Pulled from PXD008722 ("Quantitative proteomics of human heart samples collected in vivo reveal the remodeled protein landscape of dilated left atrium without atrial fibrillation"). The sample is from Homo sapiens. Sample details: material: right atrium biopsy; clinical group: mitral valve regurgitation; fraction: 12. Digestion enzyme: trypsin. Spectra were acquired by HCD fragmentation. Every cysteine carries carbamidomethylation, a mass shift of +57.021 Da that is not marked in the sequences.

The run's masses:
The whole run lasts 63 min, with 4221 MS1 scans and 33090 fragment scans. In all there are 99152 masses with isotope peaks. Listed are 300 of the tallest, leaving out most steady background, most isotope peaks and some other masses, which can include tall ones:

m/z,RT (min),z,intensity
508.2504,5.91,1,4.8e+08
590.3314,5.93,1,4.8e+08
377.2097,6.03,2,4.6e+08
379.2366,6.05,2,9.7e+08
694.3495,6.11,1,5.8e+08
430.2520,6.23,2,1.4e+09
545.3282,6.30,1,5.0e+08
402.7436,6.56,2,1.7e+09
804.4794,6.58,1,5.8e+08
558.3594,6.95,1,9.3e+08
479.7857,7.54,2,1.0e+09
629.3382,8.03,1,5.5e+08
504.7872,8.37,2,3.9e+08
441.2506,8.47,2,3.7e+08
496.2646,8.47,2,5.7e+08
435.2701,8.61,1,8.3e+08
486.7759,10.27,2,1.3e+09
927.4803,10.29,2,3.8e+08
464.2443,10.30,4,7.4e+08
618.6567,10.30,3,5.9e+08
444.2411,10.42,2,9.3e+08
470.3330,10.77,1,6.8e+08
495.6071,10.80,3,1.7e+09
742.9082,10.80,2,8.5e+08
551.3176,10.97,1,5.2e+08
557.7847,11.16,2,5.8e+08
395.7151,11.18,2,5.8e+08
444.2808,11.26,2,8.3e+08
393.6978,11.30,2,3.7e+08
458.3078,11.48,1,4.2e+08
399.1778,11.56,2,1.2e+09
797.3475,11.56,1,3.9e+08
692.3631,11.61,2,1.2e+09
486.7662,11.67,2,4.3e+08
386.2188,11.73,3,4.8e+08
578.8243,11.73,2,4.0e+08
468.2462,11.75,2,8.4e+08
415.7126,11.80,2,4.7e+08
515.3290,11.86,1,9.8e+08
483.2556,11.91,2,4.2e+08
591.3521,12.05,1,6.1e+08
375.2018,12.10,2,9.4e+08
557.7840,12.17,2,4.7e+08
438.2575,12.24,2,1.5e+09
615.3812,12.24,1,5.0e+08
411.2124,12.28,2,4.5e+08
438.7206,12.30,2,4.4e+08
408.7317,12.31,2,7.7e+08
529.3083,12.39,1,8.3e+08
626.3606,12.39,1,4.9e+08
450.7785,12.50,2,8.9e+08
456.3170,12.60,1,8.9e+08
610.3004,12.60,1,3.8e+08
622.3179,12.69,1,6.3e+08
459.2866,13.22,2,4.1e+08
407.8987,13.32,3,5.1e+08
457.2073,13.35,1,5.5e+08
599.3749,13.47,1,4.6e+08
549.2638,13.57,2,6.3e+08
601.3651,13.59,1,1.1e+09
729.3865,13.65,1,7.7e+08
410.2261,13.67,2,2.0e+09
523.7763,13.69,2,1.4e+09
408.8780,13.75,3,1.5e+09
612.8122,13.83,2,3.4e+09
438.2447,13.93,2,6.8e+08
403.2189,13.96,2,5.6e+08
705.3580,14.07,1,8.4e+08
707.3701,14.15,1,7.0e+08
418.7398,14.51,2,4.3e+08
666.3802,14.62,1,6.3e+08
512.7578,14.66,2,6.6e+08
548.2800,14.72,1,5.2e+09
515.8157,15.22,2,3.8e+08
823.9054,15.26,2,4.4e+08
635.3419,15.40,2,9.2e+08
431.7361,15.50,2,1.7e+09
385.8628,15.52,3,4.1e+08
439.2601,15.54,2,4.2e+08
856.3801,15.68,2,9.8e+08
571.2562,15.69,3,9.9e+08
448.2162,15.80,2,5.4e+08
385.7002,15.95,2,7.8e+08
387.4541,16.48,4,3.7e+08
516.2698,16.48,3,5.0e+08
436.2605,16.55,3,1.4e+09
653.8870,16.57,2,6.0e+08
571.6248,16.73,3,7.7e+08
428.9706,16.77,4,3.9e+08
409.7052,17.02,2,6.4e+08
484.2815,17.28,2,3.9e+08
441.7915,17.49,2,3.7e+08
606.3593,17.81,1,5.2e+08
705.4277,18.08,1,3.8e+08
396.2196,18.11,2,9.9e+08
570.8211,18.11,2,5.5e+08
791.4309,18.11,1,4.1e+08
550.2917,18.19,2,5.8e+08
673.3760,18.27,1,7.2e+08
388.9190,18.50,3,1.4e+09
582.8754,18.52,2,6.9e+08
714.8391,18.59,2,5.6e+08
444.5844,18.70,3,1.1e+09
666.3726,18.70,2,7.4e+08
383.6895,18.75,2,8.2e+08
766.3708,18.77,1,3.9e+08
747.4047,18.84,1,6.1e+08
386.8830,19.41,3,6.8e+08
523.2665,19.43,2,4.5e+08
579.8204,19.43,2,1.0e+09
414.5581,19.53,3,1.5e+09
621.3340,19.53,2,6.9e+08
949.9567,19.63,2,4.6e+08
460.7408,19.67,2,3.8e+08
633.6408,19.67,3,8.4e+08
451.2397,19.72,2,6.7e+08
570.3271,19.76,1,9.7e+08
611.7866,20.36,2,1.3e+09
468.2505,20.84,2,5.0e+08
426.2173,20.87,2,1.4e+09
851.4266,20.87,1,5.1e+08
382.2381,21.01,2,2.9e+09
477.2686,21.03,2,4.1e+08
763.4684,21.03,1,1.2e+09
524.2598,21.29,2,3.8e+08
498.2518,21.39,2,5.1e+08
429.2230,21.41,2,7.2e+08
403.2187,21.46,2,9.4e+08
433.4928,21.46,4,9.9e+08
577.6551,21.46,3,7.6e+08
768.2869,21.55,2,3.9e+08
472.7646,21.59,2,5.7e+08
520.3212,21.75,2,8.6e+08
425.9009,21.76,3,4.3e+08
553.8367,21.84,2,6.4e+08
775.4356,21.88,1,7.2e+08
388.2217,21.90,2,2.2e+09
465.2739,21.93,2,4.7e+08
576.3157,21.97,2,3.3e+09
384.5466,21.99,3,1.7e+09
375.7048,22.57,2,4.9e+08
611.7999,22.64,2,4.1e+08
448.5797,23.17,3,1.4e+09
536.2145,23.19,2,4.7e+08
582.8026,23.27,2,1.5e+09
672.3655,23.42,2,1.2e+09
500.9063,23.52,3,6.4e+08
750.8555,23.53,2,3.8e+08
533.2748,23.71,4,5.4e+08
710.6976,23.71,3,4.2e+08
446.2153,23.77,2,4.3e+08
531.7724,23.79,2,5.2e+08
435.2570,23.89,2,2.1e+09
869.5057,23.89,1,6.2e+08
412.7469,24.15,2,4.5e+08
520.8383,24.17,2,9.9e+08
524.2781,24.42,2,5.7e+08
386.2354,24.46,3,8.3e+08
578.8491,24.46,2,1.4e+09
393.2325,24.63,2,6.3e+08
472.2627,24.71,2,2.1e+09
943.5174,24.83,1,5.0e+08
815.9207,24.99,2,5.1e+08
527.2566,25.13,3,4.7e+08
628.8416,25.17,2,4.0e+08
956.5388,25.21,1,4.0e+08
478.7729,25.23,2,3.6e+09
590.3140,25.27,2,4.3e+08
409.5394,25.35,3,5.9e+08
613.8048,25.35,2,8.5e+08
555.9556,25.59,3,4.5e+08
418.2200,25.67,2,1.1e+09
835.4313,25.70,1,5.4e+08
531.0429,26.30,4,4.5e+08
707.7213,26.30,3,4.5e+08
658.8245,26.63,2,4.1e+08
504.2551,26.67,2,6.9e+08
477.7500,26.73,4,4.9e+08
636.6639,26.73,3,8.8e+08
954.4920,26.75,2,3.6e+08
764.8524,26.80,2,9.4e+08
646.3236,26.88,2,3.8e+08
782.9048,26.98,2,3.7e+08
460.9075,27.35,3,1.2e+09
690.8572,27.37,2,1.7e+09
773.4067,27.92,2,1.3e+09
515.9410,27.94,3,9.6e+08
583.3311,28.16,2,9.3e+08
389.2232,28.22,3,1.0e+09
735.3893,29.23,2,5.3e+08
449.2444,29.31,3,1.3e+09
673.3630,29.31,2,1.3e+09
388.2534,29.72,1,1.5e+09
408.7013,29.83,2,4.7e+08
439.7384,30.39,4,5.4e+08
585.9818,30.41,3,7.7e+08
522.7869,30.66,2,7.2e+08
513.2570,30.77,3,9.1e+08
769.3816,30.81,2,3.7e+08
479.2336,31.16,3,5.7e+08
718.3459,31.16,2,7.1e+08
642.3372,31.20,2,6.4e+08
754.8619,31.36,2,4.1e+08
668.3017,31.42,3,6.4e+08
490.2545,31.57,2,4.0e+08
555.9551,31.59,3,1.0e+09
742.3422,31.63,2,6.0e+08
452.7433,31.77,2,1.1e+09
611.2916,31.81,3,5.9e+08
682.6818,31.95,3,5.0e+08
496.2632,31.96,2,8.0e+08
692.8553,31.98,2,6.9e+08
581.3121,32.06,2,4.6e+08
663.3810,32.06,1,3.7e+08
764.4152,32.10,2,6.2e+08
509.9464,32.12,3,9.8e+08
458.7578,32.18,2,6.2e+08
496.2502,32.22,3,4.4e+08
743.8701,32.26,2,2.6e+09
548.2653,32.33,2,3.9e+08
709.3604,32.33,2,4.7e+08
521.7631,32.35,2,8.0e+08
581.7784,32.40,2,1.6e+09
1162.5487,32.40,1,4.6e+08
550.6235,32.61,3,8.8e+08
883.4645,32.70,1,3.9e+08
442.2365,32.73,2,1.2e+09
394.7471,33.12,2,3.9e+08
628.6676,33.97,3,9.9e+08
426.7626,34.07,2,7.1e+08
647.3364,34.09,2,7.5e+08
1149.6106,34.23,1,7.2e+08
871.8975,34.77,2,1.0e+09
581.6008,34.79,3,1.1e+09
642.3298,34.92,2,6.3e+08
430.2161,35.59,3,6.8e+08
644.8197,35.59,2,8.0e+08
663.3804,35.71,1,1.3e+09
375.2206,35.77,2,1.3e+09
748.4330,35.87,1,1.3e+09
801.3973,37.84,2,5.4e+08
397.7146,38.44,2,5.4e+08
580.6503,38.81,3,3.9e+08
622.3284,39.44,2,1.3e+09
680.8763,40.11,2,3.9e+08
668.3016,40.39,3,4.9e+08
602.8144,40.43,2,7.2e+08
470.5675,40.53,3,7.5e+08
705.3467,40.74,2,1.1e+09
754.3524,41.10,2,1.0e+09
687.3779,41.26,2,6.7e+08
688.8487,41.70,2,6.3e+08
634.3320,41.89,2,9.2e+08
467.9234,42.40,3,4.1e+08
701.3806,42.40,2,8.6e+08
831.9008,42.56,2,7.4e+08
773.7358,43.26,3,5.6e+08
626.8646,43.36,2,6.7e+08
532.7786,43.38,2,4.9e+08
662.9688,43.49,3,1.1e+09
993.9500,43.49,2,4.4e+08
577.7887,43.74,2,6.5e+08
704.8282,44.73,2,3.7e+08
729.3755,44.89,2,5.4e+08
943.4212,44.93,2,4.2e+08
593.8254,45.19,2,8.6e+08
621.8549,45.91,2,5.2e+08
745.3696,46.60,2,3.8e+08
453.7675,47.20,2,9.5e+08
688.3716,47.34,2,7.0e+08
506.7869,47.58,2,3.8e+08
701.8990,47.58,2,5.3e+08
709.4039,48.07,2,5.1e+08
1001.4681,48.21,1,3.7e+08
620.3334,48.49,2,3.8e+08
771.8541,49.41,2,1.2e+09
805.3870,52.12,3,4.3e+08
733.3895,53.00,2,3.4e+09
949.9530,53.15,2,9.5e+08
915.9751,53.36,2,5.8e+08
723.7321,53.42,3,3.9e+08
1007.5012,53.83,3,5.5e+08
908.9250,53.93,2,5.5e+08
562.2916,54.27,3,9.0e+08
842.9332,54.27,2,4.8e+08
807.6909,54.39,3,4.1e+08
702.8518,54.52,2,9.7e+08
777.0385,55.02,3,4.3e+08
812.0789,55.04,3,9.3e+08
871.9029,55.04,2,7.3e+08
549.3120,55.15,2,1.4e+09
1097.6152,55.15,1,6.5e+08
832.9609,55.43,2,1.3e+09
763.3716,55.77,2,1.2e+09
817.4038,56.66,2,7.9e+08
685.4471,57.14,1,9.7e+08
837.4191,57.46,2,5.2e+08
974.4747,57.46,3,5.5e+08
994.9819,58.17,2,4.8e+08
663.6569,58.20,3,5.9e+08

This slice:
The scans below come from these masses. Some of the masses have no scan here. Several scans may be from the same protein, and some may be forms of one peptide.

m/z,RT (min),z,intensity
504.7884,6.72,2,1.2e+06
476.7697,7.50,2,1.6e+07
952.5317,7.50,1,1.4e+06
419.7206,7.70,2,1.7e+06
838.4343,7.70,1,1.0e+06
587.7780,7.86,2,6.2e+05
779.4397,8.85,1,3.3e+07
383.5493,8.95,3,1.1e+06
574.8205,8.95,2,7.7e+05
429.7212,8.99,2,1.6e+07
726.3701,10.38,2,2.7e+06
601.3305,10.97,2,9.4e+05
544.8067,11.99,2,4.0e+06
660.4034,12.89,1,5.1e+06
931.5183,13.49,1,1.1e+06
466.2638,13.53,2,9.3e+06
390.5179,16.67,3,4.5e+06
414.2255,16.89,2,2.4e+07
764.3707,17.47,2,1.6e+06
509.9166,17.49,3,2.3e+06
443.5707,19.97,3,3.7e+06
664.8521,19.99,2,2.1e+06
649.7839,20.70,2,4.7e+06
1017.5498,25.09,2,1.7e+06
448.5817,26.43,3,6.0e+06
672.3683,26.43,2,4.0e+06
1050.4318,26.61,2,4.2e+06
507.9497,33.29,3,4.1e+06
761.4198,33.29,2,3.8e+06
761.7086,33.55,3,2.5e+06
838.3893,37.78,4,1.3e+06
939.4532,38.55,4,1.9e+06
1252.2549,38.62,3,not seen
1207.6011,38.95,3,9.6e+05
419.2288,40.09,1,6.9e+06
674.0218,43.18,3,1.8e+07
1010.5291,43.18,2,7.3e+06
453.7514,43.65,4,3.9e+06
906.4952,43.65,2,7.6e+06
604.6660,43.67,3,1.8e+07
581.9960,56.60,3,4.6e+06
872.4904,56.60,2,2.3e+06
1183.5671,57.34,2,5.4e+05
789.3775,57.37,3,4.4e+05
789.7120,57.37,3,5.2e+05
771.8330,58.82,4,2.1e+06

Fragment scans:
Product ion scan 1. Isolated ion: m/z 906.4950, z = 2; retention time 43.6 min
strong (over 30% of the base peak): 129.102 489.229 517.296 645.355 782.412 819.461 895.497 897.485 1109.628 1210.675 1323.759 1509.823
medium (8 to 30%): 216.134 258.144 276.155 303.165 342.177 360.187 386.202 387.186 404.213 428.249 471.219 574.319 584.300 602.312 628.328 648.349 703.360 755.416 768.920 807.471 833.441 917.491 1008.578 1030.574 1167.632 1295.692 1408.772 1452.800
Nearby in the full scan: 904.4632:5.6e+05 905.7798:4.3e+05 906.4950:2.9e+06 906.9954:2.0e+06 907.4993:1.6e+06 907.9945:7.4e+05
Matches:
* SSKGELTTLIHQLQEK, 0.99
Ion assignments:
y1-H2O	129.102
internal-SK	216.134
y2-H2O	258.144
y2	276.155
b3	303.165
b4-H2O	342.177
b4	360.187
y3-H2O	386.202
y3-NH3	387.186
y3	404.213
internal-KGEL	428.249
b5-H2O	471.219
b5	489.229
y4	517.296
a6	574.319
b6-H2O	584.300
b6	602.312
y5-NH3	628.328
y5	645.355
b12²⁺	648.349
b7	703.360
y13²⁺	755.416
b14²⁺	768.920
y6	782.412
y14²⁺	819.461
b15²⁺	833.441
y7	895.497
precursor-H2O²⁺	897.485
b9	917.491
y8	1008.578
b10	1030.574
y9	1109.628
b11	1167.632
y10	1210.675
b12	1295.692
y11	1323.759
b13	1408.772
y12	1452.800
y13	1509.823

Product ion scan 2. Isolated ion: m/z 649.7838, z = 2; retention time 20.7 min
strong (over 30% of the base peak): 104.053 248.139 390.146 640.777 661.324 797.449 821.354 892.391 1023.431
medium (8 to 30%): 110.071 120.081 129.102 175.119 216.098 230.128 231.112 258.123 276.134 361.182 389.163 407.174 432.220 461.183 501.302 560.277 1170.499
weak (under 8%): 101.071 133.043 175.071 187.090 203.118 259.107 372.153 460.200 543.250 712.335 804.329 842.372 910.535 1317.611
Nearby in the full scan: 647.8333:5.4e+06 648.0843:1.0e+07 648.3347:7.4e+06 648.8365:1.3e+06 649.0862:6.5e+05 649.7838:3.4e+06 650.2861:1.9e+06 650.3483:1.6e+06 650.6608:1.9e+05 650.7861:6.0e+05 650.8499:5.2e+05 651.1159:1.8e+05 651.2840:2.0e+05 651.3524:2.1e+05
Matches:
* QFMACTQAGER, 0.99
Ion assignments:
a1	101.071
imm(M)	104.053
imm(F)	120.081
imm(C(cam))	133.043
y1	175.119
a2	248.139
b2-H2O	258.123
b2-NH3	259.107
b2	276.134
y3	361.182
b3-H2O	389.163
b3-NH3	390.146
b3	407.174
y4	432.220
b4-H2O	460.200
b4-NH3	461.183
y5-NH3	543.250
y5	560.277
precursor-H2O²⁺	640.777
y6	661.324
y7-NH3	804.329
y7	821.354
y8	892.391
y9	1023.431
y10	1170.499

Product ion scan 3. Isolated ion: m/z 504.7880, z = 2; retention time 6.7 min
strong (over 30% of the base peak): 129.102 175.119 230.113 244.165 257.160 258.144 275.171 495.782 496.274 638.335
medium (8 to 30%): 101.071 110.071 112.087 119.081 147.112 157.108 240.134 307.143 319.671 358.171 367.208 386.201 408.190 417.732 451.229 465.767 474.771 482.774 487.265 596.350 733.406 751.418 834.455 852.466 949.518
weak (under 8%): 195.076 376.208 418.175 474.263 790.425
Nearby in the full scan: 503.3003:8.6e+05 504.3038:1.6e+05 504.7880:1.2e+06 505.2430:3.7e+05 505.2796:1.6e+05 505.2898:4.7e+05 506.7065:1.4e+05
Matches:
* RTLPGAHTR, 0.99
Ion assignments:
imm(H)	110.071
imm(R-NH3)	112.087
y1-H2O	157.108
y1	175.119
y6²⁺	319.671
b7²⁺	367.208
b8²⁺	417.732
precursor-H2O²⁺	495.782
precursor-NH3²⁺	496.274
b6	596.350
y6	638.335
b7	733.406
y7	751.418
b8	834.455
y8	852.466

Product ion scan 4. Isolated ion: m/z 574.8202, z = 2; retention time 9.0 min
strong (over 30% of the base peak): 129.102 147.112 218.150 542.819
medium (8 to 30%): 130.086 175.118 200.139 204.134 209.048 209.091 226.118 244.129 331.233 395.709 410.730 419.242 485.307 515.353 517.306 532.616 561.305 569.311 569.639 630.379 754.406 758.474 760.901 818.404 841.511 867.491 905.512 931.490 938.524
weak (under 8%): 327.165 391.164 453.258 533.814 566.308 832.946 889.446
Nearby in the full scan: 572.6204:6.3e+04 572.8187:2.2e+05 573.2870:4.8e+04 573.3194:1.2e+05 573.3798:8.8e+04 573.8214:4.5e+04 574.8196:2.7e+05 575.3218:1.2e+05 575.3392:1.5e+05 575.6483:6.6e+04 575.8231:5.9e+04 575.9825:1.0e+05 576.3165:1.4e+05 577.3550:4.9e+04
Matches:
* DKM(+15.99)KDAIIAK, 0.99
Ion assignments:
y1-H2O	129.102
y1-NH3	130.086
y1	147.112
y2-H2O	200.139
y2	218.150
b2-H2O	226.118
b2	244.129
b3-CH4SO	327.165
y3	331.233
b3	391.164
y8²⁺	453.258
y9-CH4SO²⁺	485.307
y5	515.353
y9²⁺	517.306
precursor-CH4SO²⁺	542.819
precursor-NH3²⁺	566.308
y6	630.379
b7-CH4SO	754.406
y7	758.474
b7	818.404
y8-CH4SO	841.511
b8-CH4SO	867.491
y8	905.512
b8	931.490
b9-CH4SO	938.524

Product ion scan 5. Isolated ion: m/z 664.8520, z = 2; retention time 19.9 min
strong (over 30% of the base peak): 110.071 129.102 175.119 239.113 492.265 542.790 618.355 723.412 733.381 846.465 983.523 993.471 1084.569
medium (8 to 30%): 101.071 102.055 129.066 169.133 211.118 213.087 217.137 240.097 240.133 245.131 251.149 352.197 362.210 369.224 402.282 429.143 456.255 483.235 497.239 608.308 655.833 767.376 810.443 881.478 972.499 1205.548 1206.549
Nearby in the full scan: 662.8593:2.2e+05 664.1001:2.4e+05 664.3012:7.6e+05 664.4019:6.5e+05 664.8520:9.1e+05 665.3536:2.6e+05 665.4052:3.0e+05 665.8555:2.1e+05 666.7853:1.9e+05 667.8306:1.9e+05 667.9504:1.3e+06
Matches:
* LMTHLDTDVKR, 0.99
Ion assignments:
imm(H)	110.071
y1	175.119
internal-TH-CO	211.118
a2	217.137
internal-TH	239.113
b2	245.131
internal-HL	251.149
internal-THL	352.197
y3	402.282
b4	483.235
y8²⁺	492.265
y9²⁺	542.790
y10²⁺	608.308
y5	618.355
y6	733.381
y7	846.465
y8	983.523
y9	1084.569

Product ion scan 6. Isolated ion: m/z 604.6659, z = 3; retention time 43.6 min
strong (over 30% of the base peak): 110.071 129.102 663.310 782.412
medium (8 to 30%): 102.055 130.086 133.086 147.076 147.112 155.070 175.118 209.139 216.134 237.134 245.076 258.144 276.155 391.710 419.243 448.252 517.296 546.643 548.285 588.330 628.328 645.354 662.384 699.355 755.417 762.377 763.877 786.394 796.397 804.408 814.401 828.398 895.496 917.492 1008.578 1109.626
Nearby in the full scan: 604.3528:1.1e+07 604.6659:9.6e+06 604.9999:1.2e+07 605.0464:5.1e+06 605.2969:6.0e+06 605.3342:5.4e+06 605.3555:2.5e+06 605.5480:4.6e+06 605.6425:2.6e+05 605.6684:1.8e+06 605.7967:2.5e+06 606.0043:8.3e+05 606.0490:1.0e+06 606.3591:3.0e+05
The same neutral mass as scan 1, at another charge and at about the same time. The peaks in common include that scan's y2, y4, y5, y6, y7, y8, y9 and y13²⁺.
Matches:
* SSKGELTTLIHQLQEK, 0.99
Ion assignments:
imm(E)	102.055
imm(H)	110.071
y1-H2O	129.102
y1-NH3	130.086
a2	147.076
y1	147.112
internal-SK	216.134
y2-H2O	258.144
y2	276.155
y6²⁺	391.710
y7²⁺	448.252
y4	517.296
y14³⁺	546.643
y5-NH3	628.328
y5	645.354
y11²⁺	662.384
y13²⁺	755.417
y6	782.412
b8-H2O	786.394
b8	804.408
y7	895.496
b9	917.492
y8	1008.578
y9	1109.626

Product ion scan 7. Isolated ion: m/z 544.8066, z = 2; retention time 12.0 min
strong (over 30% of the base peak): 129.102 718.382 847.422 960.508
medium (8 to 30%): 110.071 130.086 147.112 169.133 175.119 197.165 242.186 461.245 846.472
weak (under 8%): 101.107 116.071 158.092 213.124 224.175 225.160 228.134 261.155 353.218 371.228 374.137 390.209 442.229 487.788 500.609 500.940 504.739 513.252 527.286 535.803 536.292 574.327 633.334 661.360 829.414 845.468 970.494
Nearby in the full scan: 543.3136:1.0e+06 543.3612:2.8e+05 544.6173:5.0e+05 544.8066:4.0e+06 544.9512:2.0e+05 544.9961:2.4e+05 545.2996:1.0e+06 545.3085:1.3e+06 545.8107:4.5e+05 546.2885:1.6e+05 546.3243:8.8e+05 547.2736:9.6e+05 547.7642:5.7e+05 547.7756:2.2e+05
Matches:
* KLEGSIAASGR, 0.99
Ion assignments:
a1	101.107
y1-NH3	158.092
y1	175.119
b2-H2O	224.175
b2-NH3	225.160
b2	242.186
b3-H2O	353.218
b3	371.228
y4	390.209
y5	461.245
precursor-H2O²⁺	535.803
precursor-NH3²⁺	536.292
y6	574.327
y7	661.360
y8	718.382
y9-H2O	829.414
y9	847.422
y10	960.508

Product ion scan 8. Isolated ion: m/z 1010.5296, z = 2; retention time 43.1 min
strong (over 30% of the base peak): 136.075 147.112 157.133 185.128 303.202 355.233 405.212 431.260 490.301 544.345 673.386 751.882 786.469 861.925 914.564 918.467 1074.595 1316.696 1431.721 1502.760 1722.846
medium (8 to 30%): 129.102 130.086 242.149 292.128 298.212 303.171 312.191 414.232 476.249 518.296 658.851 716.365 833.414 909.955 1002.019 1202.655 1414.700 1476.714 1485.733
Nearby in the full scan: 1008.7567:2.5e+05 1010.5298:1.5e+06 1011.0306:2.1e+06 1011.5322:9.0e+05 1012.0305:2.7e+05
Matches:
* ALLGYADNQCKLELQGVK, 0.99
Ion assignments:
y1-H2O	129.102
y1-NH3	130.086
imm(Y)	136.075
y1	147.112
a2	157.133
b2	185.128
internal-LQ	242.149
internal-GYA	292.128
b3	298.212
y3	303.202
b4	355.233
internal-LGYA	405.212
y4-NH3	414.232
y4	431.260
a5	490.301
b5	518.296
y5	544.345
y11²⁺	658.851
y6	673.386
y12²⁺	716.365
y13²⁺	751.882
y7	786.469
y14²⁺	833.414
y15²⁺	861.925
y16-NH3²⁺	909.955
y8	914.564
y16²⁺	918.467
precursor-NH3²⁺	1002.019
y9	1074.595
y10	1202.655
y11	1316.696
y12-NH3	1414.700
y12	1431.721
b13	1476.714
y13-NH3	1485.733
y13	1502.760
y15	1722.846

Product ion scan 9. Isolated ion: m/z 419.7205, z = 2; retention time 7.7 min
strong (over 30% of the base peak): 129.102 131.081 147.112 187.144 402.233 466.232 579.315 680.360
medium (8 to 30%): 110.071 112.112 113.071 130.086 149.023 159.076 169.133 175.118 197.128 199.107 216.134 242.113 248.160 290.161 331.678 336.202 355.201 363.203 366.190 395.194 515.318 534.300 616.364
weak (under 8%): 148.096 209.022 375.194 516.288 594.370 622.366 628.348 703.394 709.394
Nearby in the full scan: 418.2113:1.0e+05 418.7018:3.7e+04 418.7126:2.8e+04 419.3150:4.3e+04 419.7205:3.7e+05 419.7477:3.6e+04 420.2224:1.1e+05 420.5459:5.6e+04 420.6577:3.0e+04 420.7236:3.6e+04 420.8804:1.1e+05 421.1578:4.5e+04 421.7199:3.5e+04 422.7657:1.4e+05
Matches:
* ASTLAM(+15.99)TK, 0.99
Ion assignments:
y1-H2O	129.102
y1-NH3	130.086
a2	131.081
y1	147.112
b2	159.076
b3-H2O	242.113
y2	248.160
y5²⁺	290.161
y6-H2O²⁺	331.678
y7-H2O²⁺	375.194
y3	395.194
y4-CH4SO	402.233
y4	466.232
y5-CH4SO	515.318
y5	579.315
y6-CH4SO	616.364
y6	680.360
y7-CH4SO	703.394

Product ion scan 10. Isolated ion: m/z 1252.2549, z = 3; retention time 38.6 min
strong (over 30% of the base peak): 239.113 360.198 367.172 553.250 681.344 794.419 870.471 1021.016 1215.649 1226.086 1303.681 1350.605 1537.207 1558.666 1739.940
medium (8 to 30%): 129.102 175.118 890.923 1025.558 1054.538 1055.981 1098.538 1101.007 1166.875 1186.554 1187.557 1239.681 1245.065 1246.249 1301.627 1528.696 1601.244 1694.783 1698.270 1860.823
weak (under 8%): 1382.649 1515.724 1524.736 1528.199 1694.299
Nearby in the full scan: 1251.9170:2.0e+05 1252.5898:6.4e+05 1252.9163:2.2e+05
Matches:
* THQWKPLYPDDYVHISSKPCDLHCTTVDGQR via the M+1 peak, 0.90
Ion assignments:
y1	175.118
b2	239.113
y3	360.198
b3	367.172
b4	553.250
b5	681.344
b14²⁺	890.923
b8	1054.538
y18²⁺	1055.981
b18²⁺	1098.538
y10	1186.554
y10 13C	1187.557
precursor-NH3³⁺	1246.249
y23²⁺	1350.605
y26-H2O²⁺	1528.199
y26-NH3²⁺	1528.696
y26²⁺	1537.207
y13	1558.666
y27²⁺	1601.244
y28²⁺	1694.299
y16	1860.823

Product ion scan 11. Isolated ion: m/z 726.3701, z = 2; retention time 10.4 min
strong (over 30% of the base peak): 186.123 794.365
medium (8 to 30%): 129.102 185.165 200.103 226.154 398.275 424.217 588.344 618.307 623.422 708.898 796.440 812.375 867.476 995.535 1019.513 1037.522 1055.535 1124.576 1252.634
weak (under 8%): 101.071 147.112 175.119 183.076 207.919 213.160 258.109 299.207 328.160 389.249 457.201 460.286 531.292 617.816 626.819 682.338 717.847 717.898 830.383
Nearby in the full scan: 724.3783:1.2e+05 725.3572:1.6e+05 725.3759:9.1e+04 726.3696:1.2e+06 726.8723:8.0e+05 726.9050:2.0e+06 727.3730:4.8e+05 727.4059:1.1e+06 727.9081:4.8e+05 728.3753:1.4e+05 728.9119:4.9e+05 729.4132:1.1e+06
Matches: not identified

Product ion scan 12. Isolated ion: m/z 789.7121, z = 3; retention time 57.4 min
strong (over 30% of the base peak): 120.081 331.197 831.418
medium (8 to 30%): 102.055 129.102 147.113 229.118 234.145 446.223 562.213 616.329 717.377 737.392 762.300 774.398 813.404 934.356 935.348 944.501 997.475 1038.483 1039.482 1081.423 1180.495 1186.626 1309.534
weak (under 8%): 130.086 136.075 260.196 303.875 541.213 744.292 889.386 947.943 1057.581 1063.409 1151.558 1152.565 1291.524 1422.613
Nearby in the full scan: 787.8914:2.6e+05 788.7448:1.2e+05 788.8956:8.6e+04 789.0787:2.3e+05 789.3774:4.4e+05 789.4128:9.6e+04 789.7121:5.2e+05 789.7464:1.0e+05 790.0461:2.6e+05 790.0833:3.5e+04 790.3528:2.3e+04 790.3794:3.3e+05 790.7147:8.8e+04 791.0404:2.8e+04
Matches:
* SSAGCEGIGDFVELLGGTGLDPSK via the M+1 peak, 0.99
Ion assignments:
imm(E)	102.055
imm(F)	120.081
y1-H2O	129.102
y1-NH3	130.086
y1	147.113
internal-VE	229.118
y2	234.145
y3	331.197
y4	446.223
y6	616.329
y7	717.377
b8-H2O	744.292
b8	762.300
y8	774.398
y9-H2O	813.404
y9	831.418
b10	934.356
y10	944.501
y11	1057.581
b11-H2O	1063.409
b11	1081.423
b12	1180.495
y12	1186.626
b13-H2O	1291.524
b13	1309.534
b14	1422.613

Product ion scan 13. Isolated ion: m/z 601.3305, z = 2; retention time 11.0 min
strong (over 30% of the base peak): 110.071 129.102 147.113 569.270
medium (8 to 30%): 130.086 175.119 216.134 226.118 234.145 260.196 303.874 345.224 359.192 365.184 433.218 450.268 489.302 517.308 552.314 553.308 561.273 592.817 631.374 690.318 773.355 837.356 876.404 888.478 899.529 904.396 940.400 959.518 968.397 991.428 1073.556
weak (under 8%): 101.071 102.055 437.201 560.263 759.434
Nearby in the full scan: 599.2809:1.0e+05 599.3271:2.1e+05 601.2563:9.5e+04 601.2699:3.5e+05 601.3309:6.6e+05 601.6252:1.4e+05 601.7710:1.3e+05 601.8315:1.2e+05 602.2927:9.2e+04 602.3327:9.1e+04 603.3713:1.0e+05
Matches:
* KNAEQAATQLK, 0.99
Ion assignments:
imm(Q)	101.071
imm(E)	102.055
y1-H2O	129.102
y1-NH3	130.086
y1	147.113
b2-NH3	226.118
y2	260.196
y4	489.302
precursor-NH3²⁺	592.817
y6	631.374
y7	759.434
y8	888.478
y9	959.518
y10	1073.556
Apparently also in the isolation window: RFEQEM(+15.99)MSK/2 at m/z 601.27, with y2 234.145, y3 365.184, b3 433.218, b4 561.273, b5 690.318, b6 837.356, b7 968.397

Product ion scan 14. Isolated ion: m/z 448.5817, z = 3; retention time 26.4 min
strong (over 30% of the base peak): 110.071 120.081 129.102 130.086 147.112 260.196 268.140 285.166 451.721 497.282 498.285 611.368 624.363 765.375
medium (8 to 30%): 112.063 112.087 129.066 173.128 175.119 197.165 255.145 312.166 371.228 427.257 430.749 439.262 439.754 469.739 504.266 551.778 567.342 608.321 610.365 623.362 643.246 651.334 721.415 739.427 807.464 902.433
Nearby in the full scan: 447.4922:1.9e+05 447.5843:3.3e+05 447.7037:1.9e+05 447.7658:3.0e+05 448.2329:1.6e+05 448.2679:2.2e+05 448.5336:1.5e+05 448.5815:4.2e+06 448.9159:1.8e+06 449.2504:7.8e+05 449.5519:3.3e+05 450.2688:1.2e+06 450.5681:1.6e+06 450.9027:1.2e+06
Matches:
* KLTVHNFDELK, 0.99
Ion assignments:
imm(H)	110.071
imm(F)	120.081
y1-H2O	129.102
y1-NH3	130.086
y1	147.112
y2	260.196
y3-H2O	371.228
y7²⁺	451.721
b8-NH3²⁺	469.739
y4	504.266
y9²⁺	551.778
y10²⁺	608.321
y5	651.334
y6	765.375
y7	902.433

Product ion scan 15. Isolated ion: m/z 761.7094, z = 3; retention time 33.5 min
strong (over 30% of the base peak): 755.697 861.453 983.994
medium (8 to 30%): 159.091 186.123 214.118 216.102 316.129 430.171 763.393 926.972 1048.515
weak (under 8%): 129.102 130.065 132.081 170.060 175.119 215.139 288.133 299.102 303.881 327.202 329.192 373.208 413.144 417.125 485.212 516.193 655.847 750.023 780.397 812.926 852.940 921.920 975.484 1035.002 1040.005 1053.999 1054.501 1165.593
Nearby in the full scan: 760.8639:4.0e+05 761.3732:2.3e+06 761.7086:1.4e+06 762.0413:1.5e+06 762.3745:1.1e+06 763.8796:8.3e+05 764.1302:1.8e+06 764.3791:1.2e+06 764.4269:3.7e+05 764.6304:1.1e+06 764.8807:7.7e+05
Matches:
* WENMPVSQSLQTNRGPQPGR via the M+1 peak, 0.90
Ion assignments:
imm(W)	159.091
y1	175.119
a2	288.133
b2	316.129
y3	329.192
b3-NH3	413.144
b3	430.171
y12²⁺	655.847
precursor-NH3³⁺	755.697
y14²⁺	763.393
y15²⁺	812.926
y16-NH3²⁺	852.940
y16²⁺	861.453
y17²⁺	926.972
y18-NH3²⁺	975.484
y18²⁺	983.994
y19-NH3²⁺	1040.005
y19²⁺	1048.515
b19²⁺	1054.501

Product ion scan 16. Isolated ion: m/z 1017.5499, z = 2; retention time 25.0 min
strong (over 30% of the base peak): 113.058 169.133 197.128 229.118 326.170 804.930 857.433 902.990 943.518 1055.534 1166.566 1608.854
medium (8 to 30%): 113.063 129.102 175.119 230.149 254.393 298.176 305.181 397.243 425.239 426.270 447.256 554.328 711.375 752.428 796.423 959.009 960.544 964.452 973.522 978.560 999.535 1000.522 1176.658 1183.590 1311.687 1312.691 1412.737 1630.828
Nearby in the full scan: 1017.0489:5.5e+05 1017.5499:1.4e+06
Matches:
* VEPVPVTKQPTPPSEAAASK via the M+1 peak, 0.99
Ion assignments:
y1-H2O	129.102
internal-PV-CO	169.133
internal-PV	197.128
b2	229.118
internal-TK	230.149
a3	298.176
y3	305.181
b3	326.170
a4	397.243
b4	425.239
internal-PVTK	426.270
y5	447.256
internal-PVTKQ	554.328
y16-NH3²⁺	796.423
y16²⁺	804.930
y9	857.433
y18²⁺	902.990
b9-H2O	960.544
b9	978.560
y11	1055.534
y12-NH3	1166.566
b11	1176.658
y12	1183.590
y13	1311.687
y13 13C	1312.691
y14	1412.737
y16	1608.854

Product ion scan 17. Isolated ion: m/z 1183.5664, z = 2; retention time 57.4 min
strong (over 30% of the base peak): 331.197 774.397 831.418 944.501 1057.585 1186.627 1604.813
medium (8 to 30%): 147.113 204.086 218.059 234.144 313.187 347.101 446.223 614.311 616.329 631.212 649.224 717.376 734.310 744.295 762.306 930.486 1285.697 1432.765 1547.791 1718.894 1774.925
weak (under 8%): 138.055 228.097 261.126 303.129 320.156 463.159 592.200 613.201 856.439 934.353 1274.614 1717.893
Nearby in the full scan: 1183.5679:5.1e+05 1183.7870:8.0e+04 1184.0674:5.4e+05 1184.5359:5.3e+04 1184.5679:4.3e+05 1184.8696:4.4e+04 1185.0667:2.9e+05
Matches:
* SSAGCEGIGDFVELLGGTGLDPSK, 0.99
Ion assignments:
y1	147.113
internal-GC	218.059
b3-H2O	228.097
y2	234.144
b4	303.129
y3-H2O	313.187
y3	331.197
internal-GCE	347.101
y4	446.223
b5	463.159
b6	592.200
y6	616.329
b7-H2O	631.212
b7	649.224
y7	717.376
a8	734.310
b8-H2O	744.295
b8	762.306
y8	774.397
y9	831.418
b10	934.353
y10	944.501
y11	1057.585
y12	1186.627
y13	1285.697
y14	1432.765
y15	1547.791
y16	1604.813
y17	1717.893
y17 13C	1718.894
y18	1774.925

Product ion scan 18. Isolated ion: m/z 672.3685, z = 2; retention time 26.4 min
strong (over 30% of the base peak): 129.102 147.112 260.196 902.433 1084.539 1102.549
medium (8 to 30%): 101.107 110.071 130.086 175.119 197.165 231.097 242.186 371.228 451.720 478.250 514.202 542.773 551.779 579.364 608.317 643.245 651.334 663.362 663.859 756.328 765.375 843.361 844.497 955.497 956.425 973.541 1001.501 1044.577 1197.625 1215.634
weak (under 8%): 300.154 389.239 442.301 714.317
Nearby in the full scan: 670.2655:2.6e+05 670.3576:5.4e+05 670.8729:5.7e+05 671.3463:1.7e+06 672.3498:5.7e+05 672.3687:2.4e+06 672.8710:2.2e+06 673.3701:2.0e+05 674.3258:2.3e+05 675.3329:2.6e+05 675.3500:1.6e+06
The same neutral mass as scan 14, at another charge and at about the same time. Shared peaks include scan 14's y1, y2, y5, y6, y7, y7²⁺, y9²⁺ and y10²⁺.
Matches:
* KLTVHNFDELK, 0.99
Ion assignments:
a1	101.107
imm(H)	110.071
y1-H2O	129.102
y1-NH3	130.086
y1	147.112
b2	242.186
y2	260.196
y3-H2O	371.228
y3	389.239
b4	442.301
y7²⁺	451.720
b8²⁺	478.250
internal-HNFD	514.202
b9²⁺	542.773
y9²⁺	551.779
b5	579.364
y10²⁺	608.317
y5	651.334
precursor-H2O²⁺	663.362
precursor-NH3²⁺	663.859
y6	765.375
y7	902.433
b8	955.497
y8	1001.501
b9	1084.539
y9	1102.549
b10	1197.625
y10	1215.634

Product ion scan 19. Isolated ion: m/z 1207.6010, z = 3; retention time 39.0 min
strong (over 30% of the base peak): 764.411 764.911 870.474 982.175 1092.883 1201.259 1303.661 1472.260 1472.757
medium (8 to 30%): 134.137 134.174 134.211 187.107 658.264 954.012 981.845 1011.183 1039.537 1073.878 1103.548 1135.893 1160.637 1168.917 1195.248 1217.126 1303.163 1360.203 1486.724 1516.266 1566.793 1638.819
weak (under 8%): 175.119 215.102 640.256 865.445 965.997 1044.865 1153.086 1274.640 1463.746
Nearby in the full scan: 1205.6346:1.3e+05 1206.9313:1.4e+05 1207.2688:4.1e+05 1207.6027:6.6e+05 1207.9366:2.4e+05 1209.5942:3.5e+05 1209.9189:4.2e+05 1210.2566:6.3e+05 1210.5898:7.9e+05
Matches:
* DVEGSTSPQIGDKVEFSISDKQRPGQQVATCVR via the M+2 peak, 0.65
* DVEGSTSPQ(+0.98)IGDKVEFSISDKQRPGQQVATCVR via the M+1 peak, 0.20
Ion assignments under the best match:
y1	175.119
a2	187.107
b2	215.102
b7-H2O	658.264
y13²⁺	764.411
y13²⁺ 13C	764.911
y15²⁺	865.445
y19²⁺	1103.548
y20²⁺	1153.086
precursor-NH3³⁺	1201.259
y21²⁺	1217.126
y22²⁺	1274.640
y23²⁺	1303.163
y23²⁺ 13C	1303.661
y26-NH3²⁺	1463.746
y26²⁺	1472.260
y26²⁺ 13C	1472.757

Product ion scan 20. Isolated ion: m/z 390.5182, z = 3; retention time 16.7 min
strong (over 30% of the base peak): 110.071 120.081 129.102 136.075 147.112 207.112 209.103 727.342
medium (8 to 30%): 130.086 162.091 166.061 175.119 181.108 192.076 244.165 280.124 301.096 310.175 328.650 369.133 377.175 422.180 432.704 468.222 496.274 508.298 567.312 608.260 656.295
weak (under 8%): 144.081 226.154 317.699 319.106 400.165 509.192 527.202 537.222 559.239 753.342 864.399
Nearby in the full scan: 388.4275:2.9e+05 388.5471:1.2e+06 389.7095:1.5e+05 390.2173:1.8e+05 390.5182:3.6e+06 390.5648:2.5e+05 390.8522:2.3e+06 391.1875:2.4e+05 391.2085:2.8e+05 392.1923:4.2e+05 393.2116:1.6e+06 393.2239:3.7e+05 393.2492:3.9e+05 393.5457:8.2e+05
Matches:
* SFAHCASVYK, 0.99
Ion assignments:
imm(H)	110.071
imm(F)	120.081
y1-H2O	129.102
y1-NH3	130.086
imm(Y)	136.075
y1	147.112
internal-AH-CO	181.108
a2	207.112
internal-AH	209.103
internal-CAS-H2O	301.096
y2	310.175
internal-CAS	319.106
internal-AHC	369.133
y7²⁺	432.704
y8²⁺	468.222
y4	496.274
y5	567.312
y6	727.342
y7	864.399

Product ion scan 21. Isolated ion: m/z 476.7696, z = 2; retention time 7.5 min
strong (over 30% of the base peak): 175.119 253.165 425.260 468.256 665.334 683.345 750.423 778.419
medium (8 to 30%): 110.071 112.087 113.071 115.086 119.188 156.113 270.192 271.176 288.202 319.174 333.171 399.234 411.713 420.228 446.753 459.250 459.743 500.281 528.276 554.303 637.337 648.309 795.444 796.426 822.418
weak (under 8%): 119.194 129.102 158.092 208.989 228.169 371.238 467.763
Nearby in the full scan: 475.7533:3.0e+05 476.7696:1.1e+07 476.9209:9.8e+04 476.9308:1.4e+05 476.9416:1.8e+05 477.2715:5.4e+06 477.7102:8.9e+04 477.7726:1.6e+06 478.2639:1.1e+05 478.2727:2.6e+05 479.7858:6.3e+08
Matches:
* LREEHIR, 0.99
Ion assignments:
imm(H)	110.071
imm(R-NH3)	112.087
y1-NH3	158.092
y1	175.119
b2-NH3	253.165
b2	270.192
y2-NH3	271.176
y2	288.202
b5²⁺	333.171
a3	371.238
b3	399.234
y6-NH3²⁺	411.713
y6²⁺	420.228
y3	425.260
precursor-H2O²⁺	467.763
precursor-NH3²⁺	468.256
a4	500.281
b4	528.276
y4	554.303
a5	637.337
b5-NH3	648.309
b5	665.334
y5	683.345
a6	750.423
b6	778.419
y6-NH3	822.418

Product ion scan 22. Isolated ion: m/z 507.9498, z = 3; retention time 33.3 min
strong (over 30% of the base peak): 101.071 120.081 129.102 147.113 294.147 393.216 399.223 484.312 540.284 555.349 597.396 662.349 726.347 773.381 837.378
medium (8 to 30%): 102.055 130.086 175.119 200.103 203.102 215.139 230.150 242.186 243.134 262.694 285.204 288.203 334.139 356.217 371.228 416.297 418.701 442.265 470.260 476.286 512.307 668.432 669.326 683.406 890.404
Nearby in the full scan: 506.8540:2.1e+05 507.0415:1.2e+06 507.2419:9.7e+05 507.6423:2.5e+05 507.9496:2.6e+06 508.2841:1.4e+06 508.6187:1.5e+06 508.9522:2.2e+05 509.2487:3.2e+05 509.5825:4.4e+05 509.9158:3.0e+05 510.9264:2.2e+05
Matches:
* IKELIAQGEFVM(+15.99)K, 0.99
Ion assignments:
imm(Q)	101.071
imm(E)	102.055
imm(F)	120.081
y1-H2O	129.102
y1-NH3	130.086
y1	147.113
internal-AQ	200.103
internal-EL-CO	215.139
y2-CH4SO	230.150
b2	242.186
internal-EL	243.134
y2	294.147
internal-GEF	334.139
internal-ELI	356.217
b3	371.228
y3	393.216
y7-H2O²⁺	418.701
y4-CH4SO	476.286
b4	484.312
y4	540.284
b5	597.396
y6-CH4SO	662.349
b6	668.432
y5	669.326
y6	726.347
y7-NH3	837.378

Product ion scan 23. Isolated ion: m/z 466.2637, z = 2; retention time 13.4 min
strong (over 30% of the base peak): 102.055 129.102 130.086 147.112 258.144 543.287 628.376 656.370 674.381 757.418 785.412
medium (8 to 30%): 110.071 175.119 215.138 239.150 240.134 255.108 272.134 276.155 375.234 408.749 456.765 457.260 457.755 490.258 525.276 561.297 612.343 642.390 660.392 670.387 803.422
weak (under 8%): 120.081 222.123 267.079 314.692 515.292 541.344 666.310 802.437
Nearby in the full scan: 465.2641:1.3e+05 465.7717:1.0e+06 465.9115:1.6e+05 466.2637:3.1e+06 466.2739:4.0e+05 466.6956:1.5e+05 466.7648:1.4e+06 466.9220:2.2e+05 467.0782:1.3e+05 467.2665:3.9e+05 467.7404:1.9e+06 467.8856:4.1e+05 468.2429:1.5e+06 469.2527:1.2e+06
Matches:
* DRIGTLEK, 0.98
Ion assignments:
imm(E)	102.055
y1-H2O	129.102
y1-NH3	130.086
y1	147.112
internal-TL	215.138
b2-NH3	255.108
y2-H2O	258.144
b2	272.134
y2	276.155
y7²⁺	408.749
precursor-H2O²⁺	457.260
a5	515.292
b5-H2O	525.276
b5	543.287
a6	628.376
b6	656.370
y6	660.392
a7	757.418
b7	785.412

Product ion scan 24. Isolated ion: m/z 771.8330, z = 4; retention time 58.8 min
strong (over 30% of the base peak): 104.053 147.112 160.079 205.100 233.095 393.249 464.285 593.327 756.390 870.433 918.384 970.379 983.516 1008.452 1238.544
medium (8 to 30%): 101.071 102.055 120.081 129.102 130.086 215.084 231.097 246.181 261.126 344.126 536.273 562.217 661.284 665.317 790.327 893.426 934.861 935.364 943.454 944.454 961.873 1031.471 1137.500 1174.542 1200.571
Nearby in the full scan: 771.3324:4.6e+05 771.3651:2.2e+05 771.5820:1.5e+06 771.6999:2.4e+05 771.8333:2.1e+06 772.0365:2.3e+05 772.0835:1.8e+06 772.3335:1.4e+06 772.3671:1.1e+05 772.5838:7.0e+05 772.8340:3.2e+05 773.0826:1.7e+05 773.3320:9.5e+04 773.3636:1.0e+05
Matches: no confident match

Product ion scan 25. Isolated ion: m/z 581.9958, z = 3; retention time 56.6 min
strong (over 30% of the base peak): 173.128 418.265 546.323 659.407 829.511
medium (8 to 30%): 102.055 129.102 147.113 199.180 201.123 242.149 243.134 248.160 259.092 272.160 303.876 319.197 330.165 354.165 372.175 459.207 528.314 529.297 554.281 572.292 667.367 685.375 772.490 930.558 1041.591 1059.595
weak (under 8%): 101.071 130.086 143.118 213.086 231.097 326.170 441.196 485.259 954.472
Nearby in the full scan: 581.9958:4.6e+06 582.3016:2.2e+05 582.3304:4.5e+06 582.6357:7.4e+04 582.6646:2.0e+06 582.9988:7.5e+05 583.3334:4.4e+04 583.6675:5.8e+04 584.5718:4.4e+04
Matches:
* TVEELLETGLIQVATK, 0.99
Ion assignments:
imm(Q)	101.071
imm(E)	102.055
y1-H2O	129.102
y1-NH3	130.086
y1	147.113
a2	173.128
b2	201.123
internal-ET-H2O	213.086
internal-ET	231.097
internal-IQ	242.149
internal-EL	243.134
y2	248.160
internal-EE	259.092
internal-TGL	272.160
y3	319.197
b3	330.165
internal-EEL-H2O	354.165
internal-EEL	372.175
y4	418.265
b4-H2O	441.196
b4	459.207
internal-EELL	485.259
y5-H2O	528.314
y5-NH3	529.297
y5	546.323
b5-H2O	554.281
b5	572.292
y6	659.407
b6-H2O	667.367
b6	685.375
y7	772.490
y8	829.511
y9	930.558
b9-H2O	954.472
y10-H2O	1041.591
y10	1059.595

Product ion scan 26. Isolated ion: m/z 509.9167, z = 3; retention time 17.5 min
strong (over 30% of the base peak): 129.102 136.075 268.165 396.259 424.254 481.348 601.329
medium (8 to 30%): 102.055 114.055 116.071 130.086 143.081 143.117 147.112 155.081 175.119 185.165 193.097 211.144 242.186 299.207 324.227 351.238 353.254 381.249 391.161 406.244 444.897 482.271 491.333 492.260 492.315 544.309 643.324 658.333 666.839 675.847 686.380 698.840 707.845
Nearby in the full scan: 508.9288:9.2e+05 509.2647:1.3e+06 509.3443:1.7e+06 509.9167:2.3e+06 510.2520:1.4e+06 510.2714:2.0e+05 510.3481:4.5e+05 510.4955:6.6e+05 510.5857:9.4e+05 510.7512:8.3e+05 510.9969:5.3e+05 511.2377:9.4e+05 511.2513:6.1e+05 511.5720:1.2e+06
Matches:
* (+42.01)-AEDM(+15.99)ETKIKNYK, 0.90
Ion assignments:
imm(E)	102.055
b1	114.055
y1-H2O	129.102
y1-NH3	130.086
imm(Y)	136.075
y1	147.112
y10²⁺	643.324
y11-CH4SO²⁺	675.847
y11-H2O²⁺	698.840
y11²⁺	707.845

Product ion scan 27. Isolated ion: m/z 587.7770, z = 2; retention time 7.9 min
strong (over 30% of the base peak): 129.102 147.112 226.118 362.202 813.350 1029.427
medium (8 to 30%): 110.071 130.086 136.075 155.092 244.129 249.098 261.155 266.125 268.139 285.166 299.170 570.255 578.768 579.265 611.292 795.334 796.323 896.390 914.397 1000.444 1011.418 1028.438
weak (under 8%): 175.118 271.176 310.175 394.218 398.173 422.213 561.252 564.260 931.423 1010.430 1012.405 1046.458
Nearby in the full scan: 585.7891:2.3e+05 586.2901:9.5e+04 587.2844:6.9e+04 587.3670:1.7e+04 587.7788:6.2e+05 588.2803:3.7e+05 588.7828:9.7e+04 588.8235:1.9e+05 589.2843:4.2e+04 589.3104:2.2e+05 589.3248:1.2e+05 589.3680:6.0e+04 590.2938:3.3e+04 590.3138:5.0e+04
Matches:
* QRYYSDTNK, 0.99
Ion assignments:
y1-H2O	129.102
y1-NH3	130.086
imm(Y)	136.075
y1	147.112
y2-NH3	244.129
y2	261.155
b2-NH3	268.139
b2	285.166
y3	362.202
b6-H2O²⁺	398.173
y5	564.260
precursor-H2O²⁺	578.768
precursor-NH3²⁺	579.265
b4	611.292
b6-H2O	795.334
b6-NH3	796.323
b6	813.350
b7-H2O	896.390
b7	914.397
a8	1000.444
b8-H2O	1010.430
b8-NH3	1011.418
b8	1028.438

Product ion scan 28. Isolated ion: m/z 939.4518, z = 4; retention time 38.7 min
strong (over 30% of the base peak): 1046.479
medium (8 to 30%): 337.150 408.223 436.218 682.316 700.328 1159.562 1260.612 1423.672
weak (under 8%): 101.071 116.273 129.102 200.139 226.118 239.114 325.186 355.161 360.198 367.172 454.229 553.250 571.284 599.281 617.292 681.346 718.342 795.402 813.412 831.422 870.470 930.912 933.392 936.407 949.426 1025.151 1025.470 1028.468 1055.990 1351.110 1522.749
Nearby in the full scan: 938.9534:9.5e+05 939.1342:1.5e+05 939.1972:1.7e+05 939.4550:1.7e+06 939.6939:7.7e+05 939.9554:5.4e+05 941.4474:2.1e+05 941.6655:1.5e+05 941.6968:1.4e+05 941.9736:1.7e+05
Matches:
* THQWKPLYPDDYVHISSKPCDLHCTTVDGQR via the M+1 peak, 0.90
Ion assignments:
imm(Q)	101.071
b2	239.114
y3	360.198
b3	367.172
b4	553.250
b5	681.346
y16²⁺	930.912
y18²⁺	1055.990

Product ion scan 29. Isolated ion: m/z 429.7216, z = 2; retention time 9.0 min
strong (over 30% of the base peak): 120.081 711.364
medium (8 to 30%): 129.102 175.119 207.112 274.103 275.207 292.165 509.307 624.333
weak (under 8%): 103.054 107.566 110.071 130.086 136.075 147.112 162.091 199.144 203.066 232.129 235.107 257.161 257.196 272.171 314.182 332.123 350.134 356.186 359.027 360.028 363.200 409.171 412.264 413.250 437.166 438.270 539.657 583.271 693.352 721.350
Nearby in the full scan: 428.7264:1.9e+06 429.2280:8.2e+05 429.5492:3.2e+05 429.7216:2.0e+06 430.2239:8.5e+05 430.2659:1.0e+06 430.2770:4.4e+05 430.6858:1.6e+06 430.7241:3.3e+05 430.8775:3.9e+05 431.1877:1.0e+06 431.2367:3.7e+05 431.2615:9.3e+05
Matches:
* FSDAYKK, 0.99
Ion assignments:
imm(F)	120.081
y1-H2O	129.102
y1-NH3	130.086
imm(Y)	136.075
y1	147.112
internal-SD	203.066
a2	207.112
b2	235.107
y2-H2O	257.196
internal-SDA	274.103
y2	275.207
internal-YK	292.165
b3-H2O	332.123
b3	350.134
y6²⁺	356.186
internal-AYK	363.200
internal-SDAY	437.166
y3	438.270
y4	509.307
y5	624.333
y6-H2O	693.352
y6	711.364

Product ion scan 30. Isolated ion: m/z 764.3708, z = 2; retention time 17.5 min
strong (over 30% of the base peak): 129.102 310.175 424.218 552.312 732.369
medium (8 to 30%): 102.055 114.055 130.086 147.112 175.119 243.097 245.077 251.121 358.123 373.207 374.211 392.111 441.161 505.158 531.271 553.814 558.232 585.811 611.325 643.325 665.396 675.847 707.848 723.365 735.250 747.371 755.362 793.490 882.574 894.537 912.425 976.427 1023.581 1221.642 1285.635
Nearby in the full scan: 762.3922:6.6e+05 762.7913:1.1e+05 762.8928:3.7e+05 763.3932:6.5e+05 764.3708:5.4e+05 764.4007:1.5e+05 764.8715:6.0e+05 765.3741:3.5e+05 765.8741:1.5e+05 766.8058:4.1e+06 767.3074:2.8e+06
Same neutral mass as scan 26, at another charge and at about the same time. Shared peaks include scan 26's b1, y1, y10²⁺ and y11²⁺.
Matches:
* (+42.01)-AEDM(+15.99)ETKIKNYK, 0.99
Ion assignments:
imm(E)	102.055
b1	114.055
y1-H2O	129.102
y1-NH3	130.086
y1	147.112
b2	243.097
internal-ED	245.077
y2	310.175
b3	358.123
internal-EDM(+15.99)	392.111
y3	424.218
b4-CH4SO	441.161
b4	505.158
y4	552.312
y9-CH4SO²⁺	553.814
y9²⁺	585.811
y10-CH4SO²⁺	611.325
y10²⁺	643.325
y5	665.396
y11-CH4SO²⁺	675.847
y11²⁺	707.848
precursor-CH4SO²⁺	732.369
b6	735.250
precursor-H2O²⁺	755.362
y6	793.490
y7	894.537
b8-CH4SO	912.425
b8	976.427
y8	1023.581
y10-CH4SO	1221.642
y10	1285.635

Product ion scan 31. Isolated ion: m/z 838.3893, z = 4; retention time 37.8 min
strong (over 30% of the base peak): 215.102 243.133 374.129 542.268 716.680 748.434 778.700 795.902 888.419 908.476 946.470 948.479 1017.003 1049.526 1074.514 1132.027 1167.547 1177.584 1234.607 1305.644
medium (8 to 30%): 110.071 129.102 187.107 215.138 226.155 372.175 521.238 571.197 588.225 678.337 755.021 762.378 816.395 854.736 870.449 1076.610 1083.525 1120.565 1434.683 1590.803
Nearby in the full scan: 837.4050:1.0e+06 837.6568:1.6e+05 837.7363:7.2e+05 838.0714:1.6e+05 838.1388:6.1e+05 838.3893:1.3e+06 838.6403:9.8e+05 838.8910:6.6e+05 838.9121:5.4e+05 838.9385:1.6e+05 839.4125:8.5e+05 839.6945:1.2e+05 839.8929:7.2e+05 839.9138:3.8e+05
Matches: no peptide assigned
Part of the spectrum fits: LEEAGGATSVQIEMNK/2 at m/z 838.91, with b2 243.133, b3 372.175, y4 521.238, y6 762.378, y8 948.479, y9 1049.526, y10 1120.565, y11 1177.584, y12 1234.607, y13 1305.644, y14 1434.683

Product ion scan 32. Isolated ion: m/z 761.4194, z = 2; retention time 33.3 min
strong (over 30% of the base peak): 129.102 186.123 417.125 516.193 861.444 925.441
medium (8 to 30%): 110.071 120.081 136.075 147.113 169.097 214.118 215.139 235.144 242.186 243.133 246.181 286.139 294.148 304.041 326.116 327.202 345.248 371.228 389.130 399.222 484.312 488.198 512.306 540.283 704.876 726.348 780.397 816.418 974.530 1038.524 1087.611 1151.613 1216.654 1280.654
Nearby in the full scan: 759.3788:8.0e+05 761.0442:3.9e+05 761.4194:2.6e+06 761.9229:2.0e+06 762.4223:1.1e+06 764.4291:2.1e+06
Same neutral mass as scan 22, at another charge and at about the same time. The peaks in common include scan 22's b2, b3, b4, y1, y2, y4 and y6.
Matches:
* IKELIAQGEFVM(+15.99)K, 0.99
Ion assignments:
imm(F)	120.081
y1-H2O	129.102
y1	147.113
b2	242.186
y2	294.148
b3	371.228
b4	484.312
y4	540.283
y12²⁺	704.876
y6	726.348
y8-CH4SO	861.444
y8	925.441
y9-CH4SO	974.530
y9	1038.524
y10-CH4SO	1087.611
y10	1151.613
y11-CH4SO	1216.654
y11	1280.654

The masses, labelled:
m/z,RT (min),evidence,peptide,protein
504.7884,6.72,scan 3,RTLPGAHTR,COL6A6
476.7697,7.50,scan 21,LREEHIR,COL6A6 (or a close relative)
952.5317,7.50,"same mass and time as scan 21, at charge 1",LREEHIR,COL6A6 (or a close relative)
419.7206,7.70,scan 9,ASTLAM(+15.99)TK,GOLGA3
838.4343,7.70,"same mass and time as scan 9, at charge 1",ASTLAM(+15.99)TK,GOLGA3
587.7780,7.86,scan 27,QRYYSDTNK,ETFRF1
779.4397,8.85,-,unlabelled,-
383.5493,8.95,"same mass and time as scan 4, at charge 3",DKM(+15.99)KDAIIAK,PDCD6IP
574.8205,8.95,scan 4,DKM(+15.99)KDAIIAK,PDCD6IP
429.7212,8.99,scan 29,FSDAYKK,COL6A6
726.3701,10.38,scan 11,unlabelled,-
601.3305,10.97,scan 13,KNAEQAATQLK,KTN1
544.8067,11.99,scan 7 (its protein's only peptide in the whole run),KLEGSIAASGR,SASH1 (rests on one peptide)
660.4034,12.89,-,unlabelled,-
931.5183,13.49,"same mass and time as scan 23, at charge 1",DRIGTLEK,KTN1
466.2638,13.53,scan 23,DRIGTLEK,KTN1
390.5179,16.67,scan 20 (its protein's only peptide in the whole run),SFAHCASVYK,RHOT2 (rests on one peptide)
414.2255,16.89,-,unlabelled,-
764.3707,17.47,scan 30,(+42.01)-AEDM(+15.99)ETKIKNYK,COX6B1
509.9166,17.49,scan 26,(+42.01)-AEDM(+15.99)ETKIKNYK,COX6B1
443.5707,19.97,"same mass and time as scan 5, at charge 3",LMTHLDTDVKR,RIC8A
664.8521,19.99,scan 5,LMTHLDTDVKR,RIC8A
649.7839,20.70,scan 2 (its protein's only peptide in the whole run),QFMACTQAGER,DCUN1D2 (rests on one peptide)
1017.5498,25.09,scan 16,VEPVPVTKQPTPPSEAAASK via the M+1 peak,KTN1
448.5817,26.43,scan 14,KLTVHNFDELK,COL6A6
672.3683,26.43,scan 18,KLTVHNFDELK,COL6A6
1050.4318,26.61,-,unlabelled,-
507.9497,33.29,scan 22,IKELIAQGEFVM(+15.99)K,ETFRF1
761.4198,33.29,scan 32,IKELIAQGEFVM(+15.99)K,ETFRF1
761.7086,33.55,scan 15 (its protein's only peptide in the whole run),WENMPVSQSLQTNRGPQPGR via the M+1 peak,VPS36 (rests on one peptide)
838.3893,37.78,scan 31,unlabelled,-
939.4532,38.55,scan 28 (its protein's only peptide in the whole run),THQWKPLYPDDYVHISSKPCDLHCTTVDGQR via the M+1 peak,ADAMTSL2 (rests on one peptide)
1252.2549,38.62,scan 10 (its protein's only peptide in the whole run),THQWKPLYPDDYVHISSKPCDLHCTTVDGQR via the M+1 peak,ADAMTSL2 (rests on one peptide)
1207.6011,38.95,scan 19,DVEGSTSPQIGDKVEFSISDKQRPGQQVATCVR via the M+2 peak (uncertain),CSDE1
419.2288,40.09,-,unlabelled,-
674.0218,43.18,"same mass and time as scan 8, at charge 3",ALLGYADNQCKLELQGVK,GLOD4
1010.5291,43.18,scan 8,ALLGYADNQCKLELQGVK,GLOD4
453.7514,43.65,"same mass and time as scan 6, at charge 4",SSKGELTTLIHQLQEK,KTN1
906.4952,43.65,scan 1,SSKGELTTLIHQLQEK,KTN1
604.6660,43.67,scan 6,SSKGELTTLIHQLQEK,KTN1
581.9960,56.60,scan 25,TVEELLETGLIQVATK,KTN1
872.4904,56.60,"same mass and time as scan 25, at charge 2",TVEELLETGLIQVATK,KTN1
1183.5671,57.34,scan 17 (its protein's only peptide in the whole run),SSAGCEGIGDFVELLGGTGLDPSK,CRHBP (rests on one peptide)
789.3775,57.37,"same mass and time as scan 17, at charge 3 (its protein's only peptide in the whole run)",SSAGCEGIGDFVELLGGTGLDPSK,CRHBP (rests on one peptide)
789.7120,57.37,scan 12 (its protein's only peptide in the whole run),SSAGCEGIGDFVELLGGTGLDPSK via the M+1 peak,CRHBP (rests on one peptide)
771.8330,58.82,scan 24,unlabelled,-

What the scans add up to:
- Scans 1, 6, 13, 16, 23 and 25: 5 peptides of Kinectin (KTN1, Q86UP2). These scans cover residues 143-162, 322-337, 378-385, 477-487 and 746-761 of its 1357 residues.
- Scans 3, 14, 18, 21 and 29: 4 peptides of Collagen alpha-6(VI) chain (COL6A6, A6NMZ7). These scans cover residues 560-566, 1155-1165, 1815-1821 and 1856-1864 of its 2263 residues. 1 of the peptides could also come from a close relative.
- Scans 22, 27 and 32: 2 peptides of Electron transfer flavoprotein regulatory factor 1 (ETFRF1, Q6IPR1). These scans cover residues 52-64 and 80-88 of its 90 residues.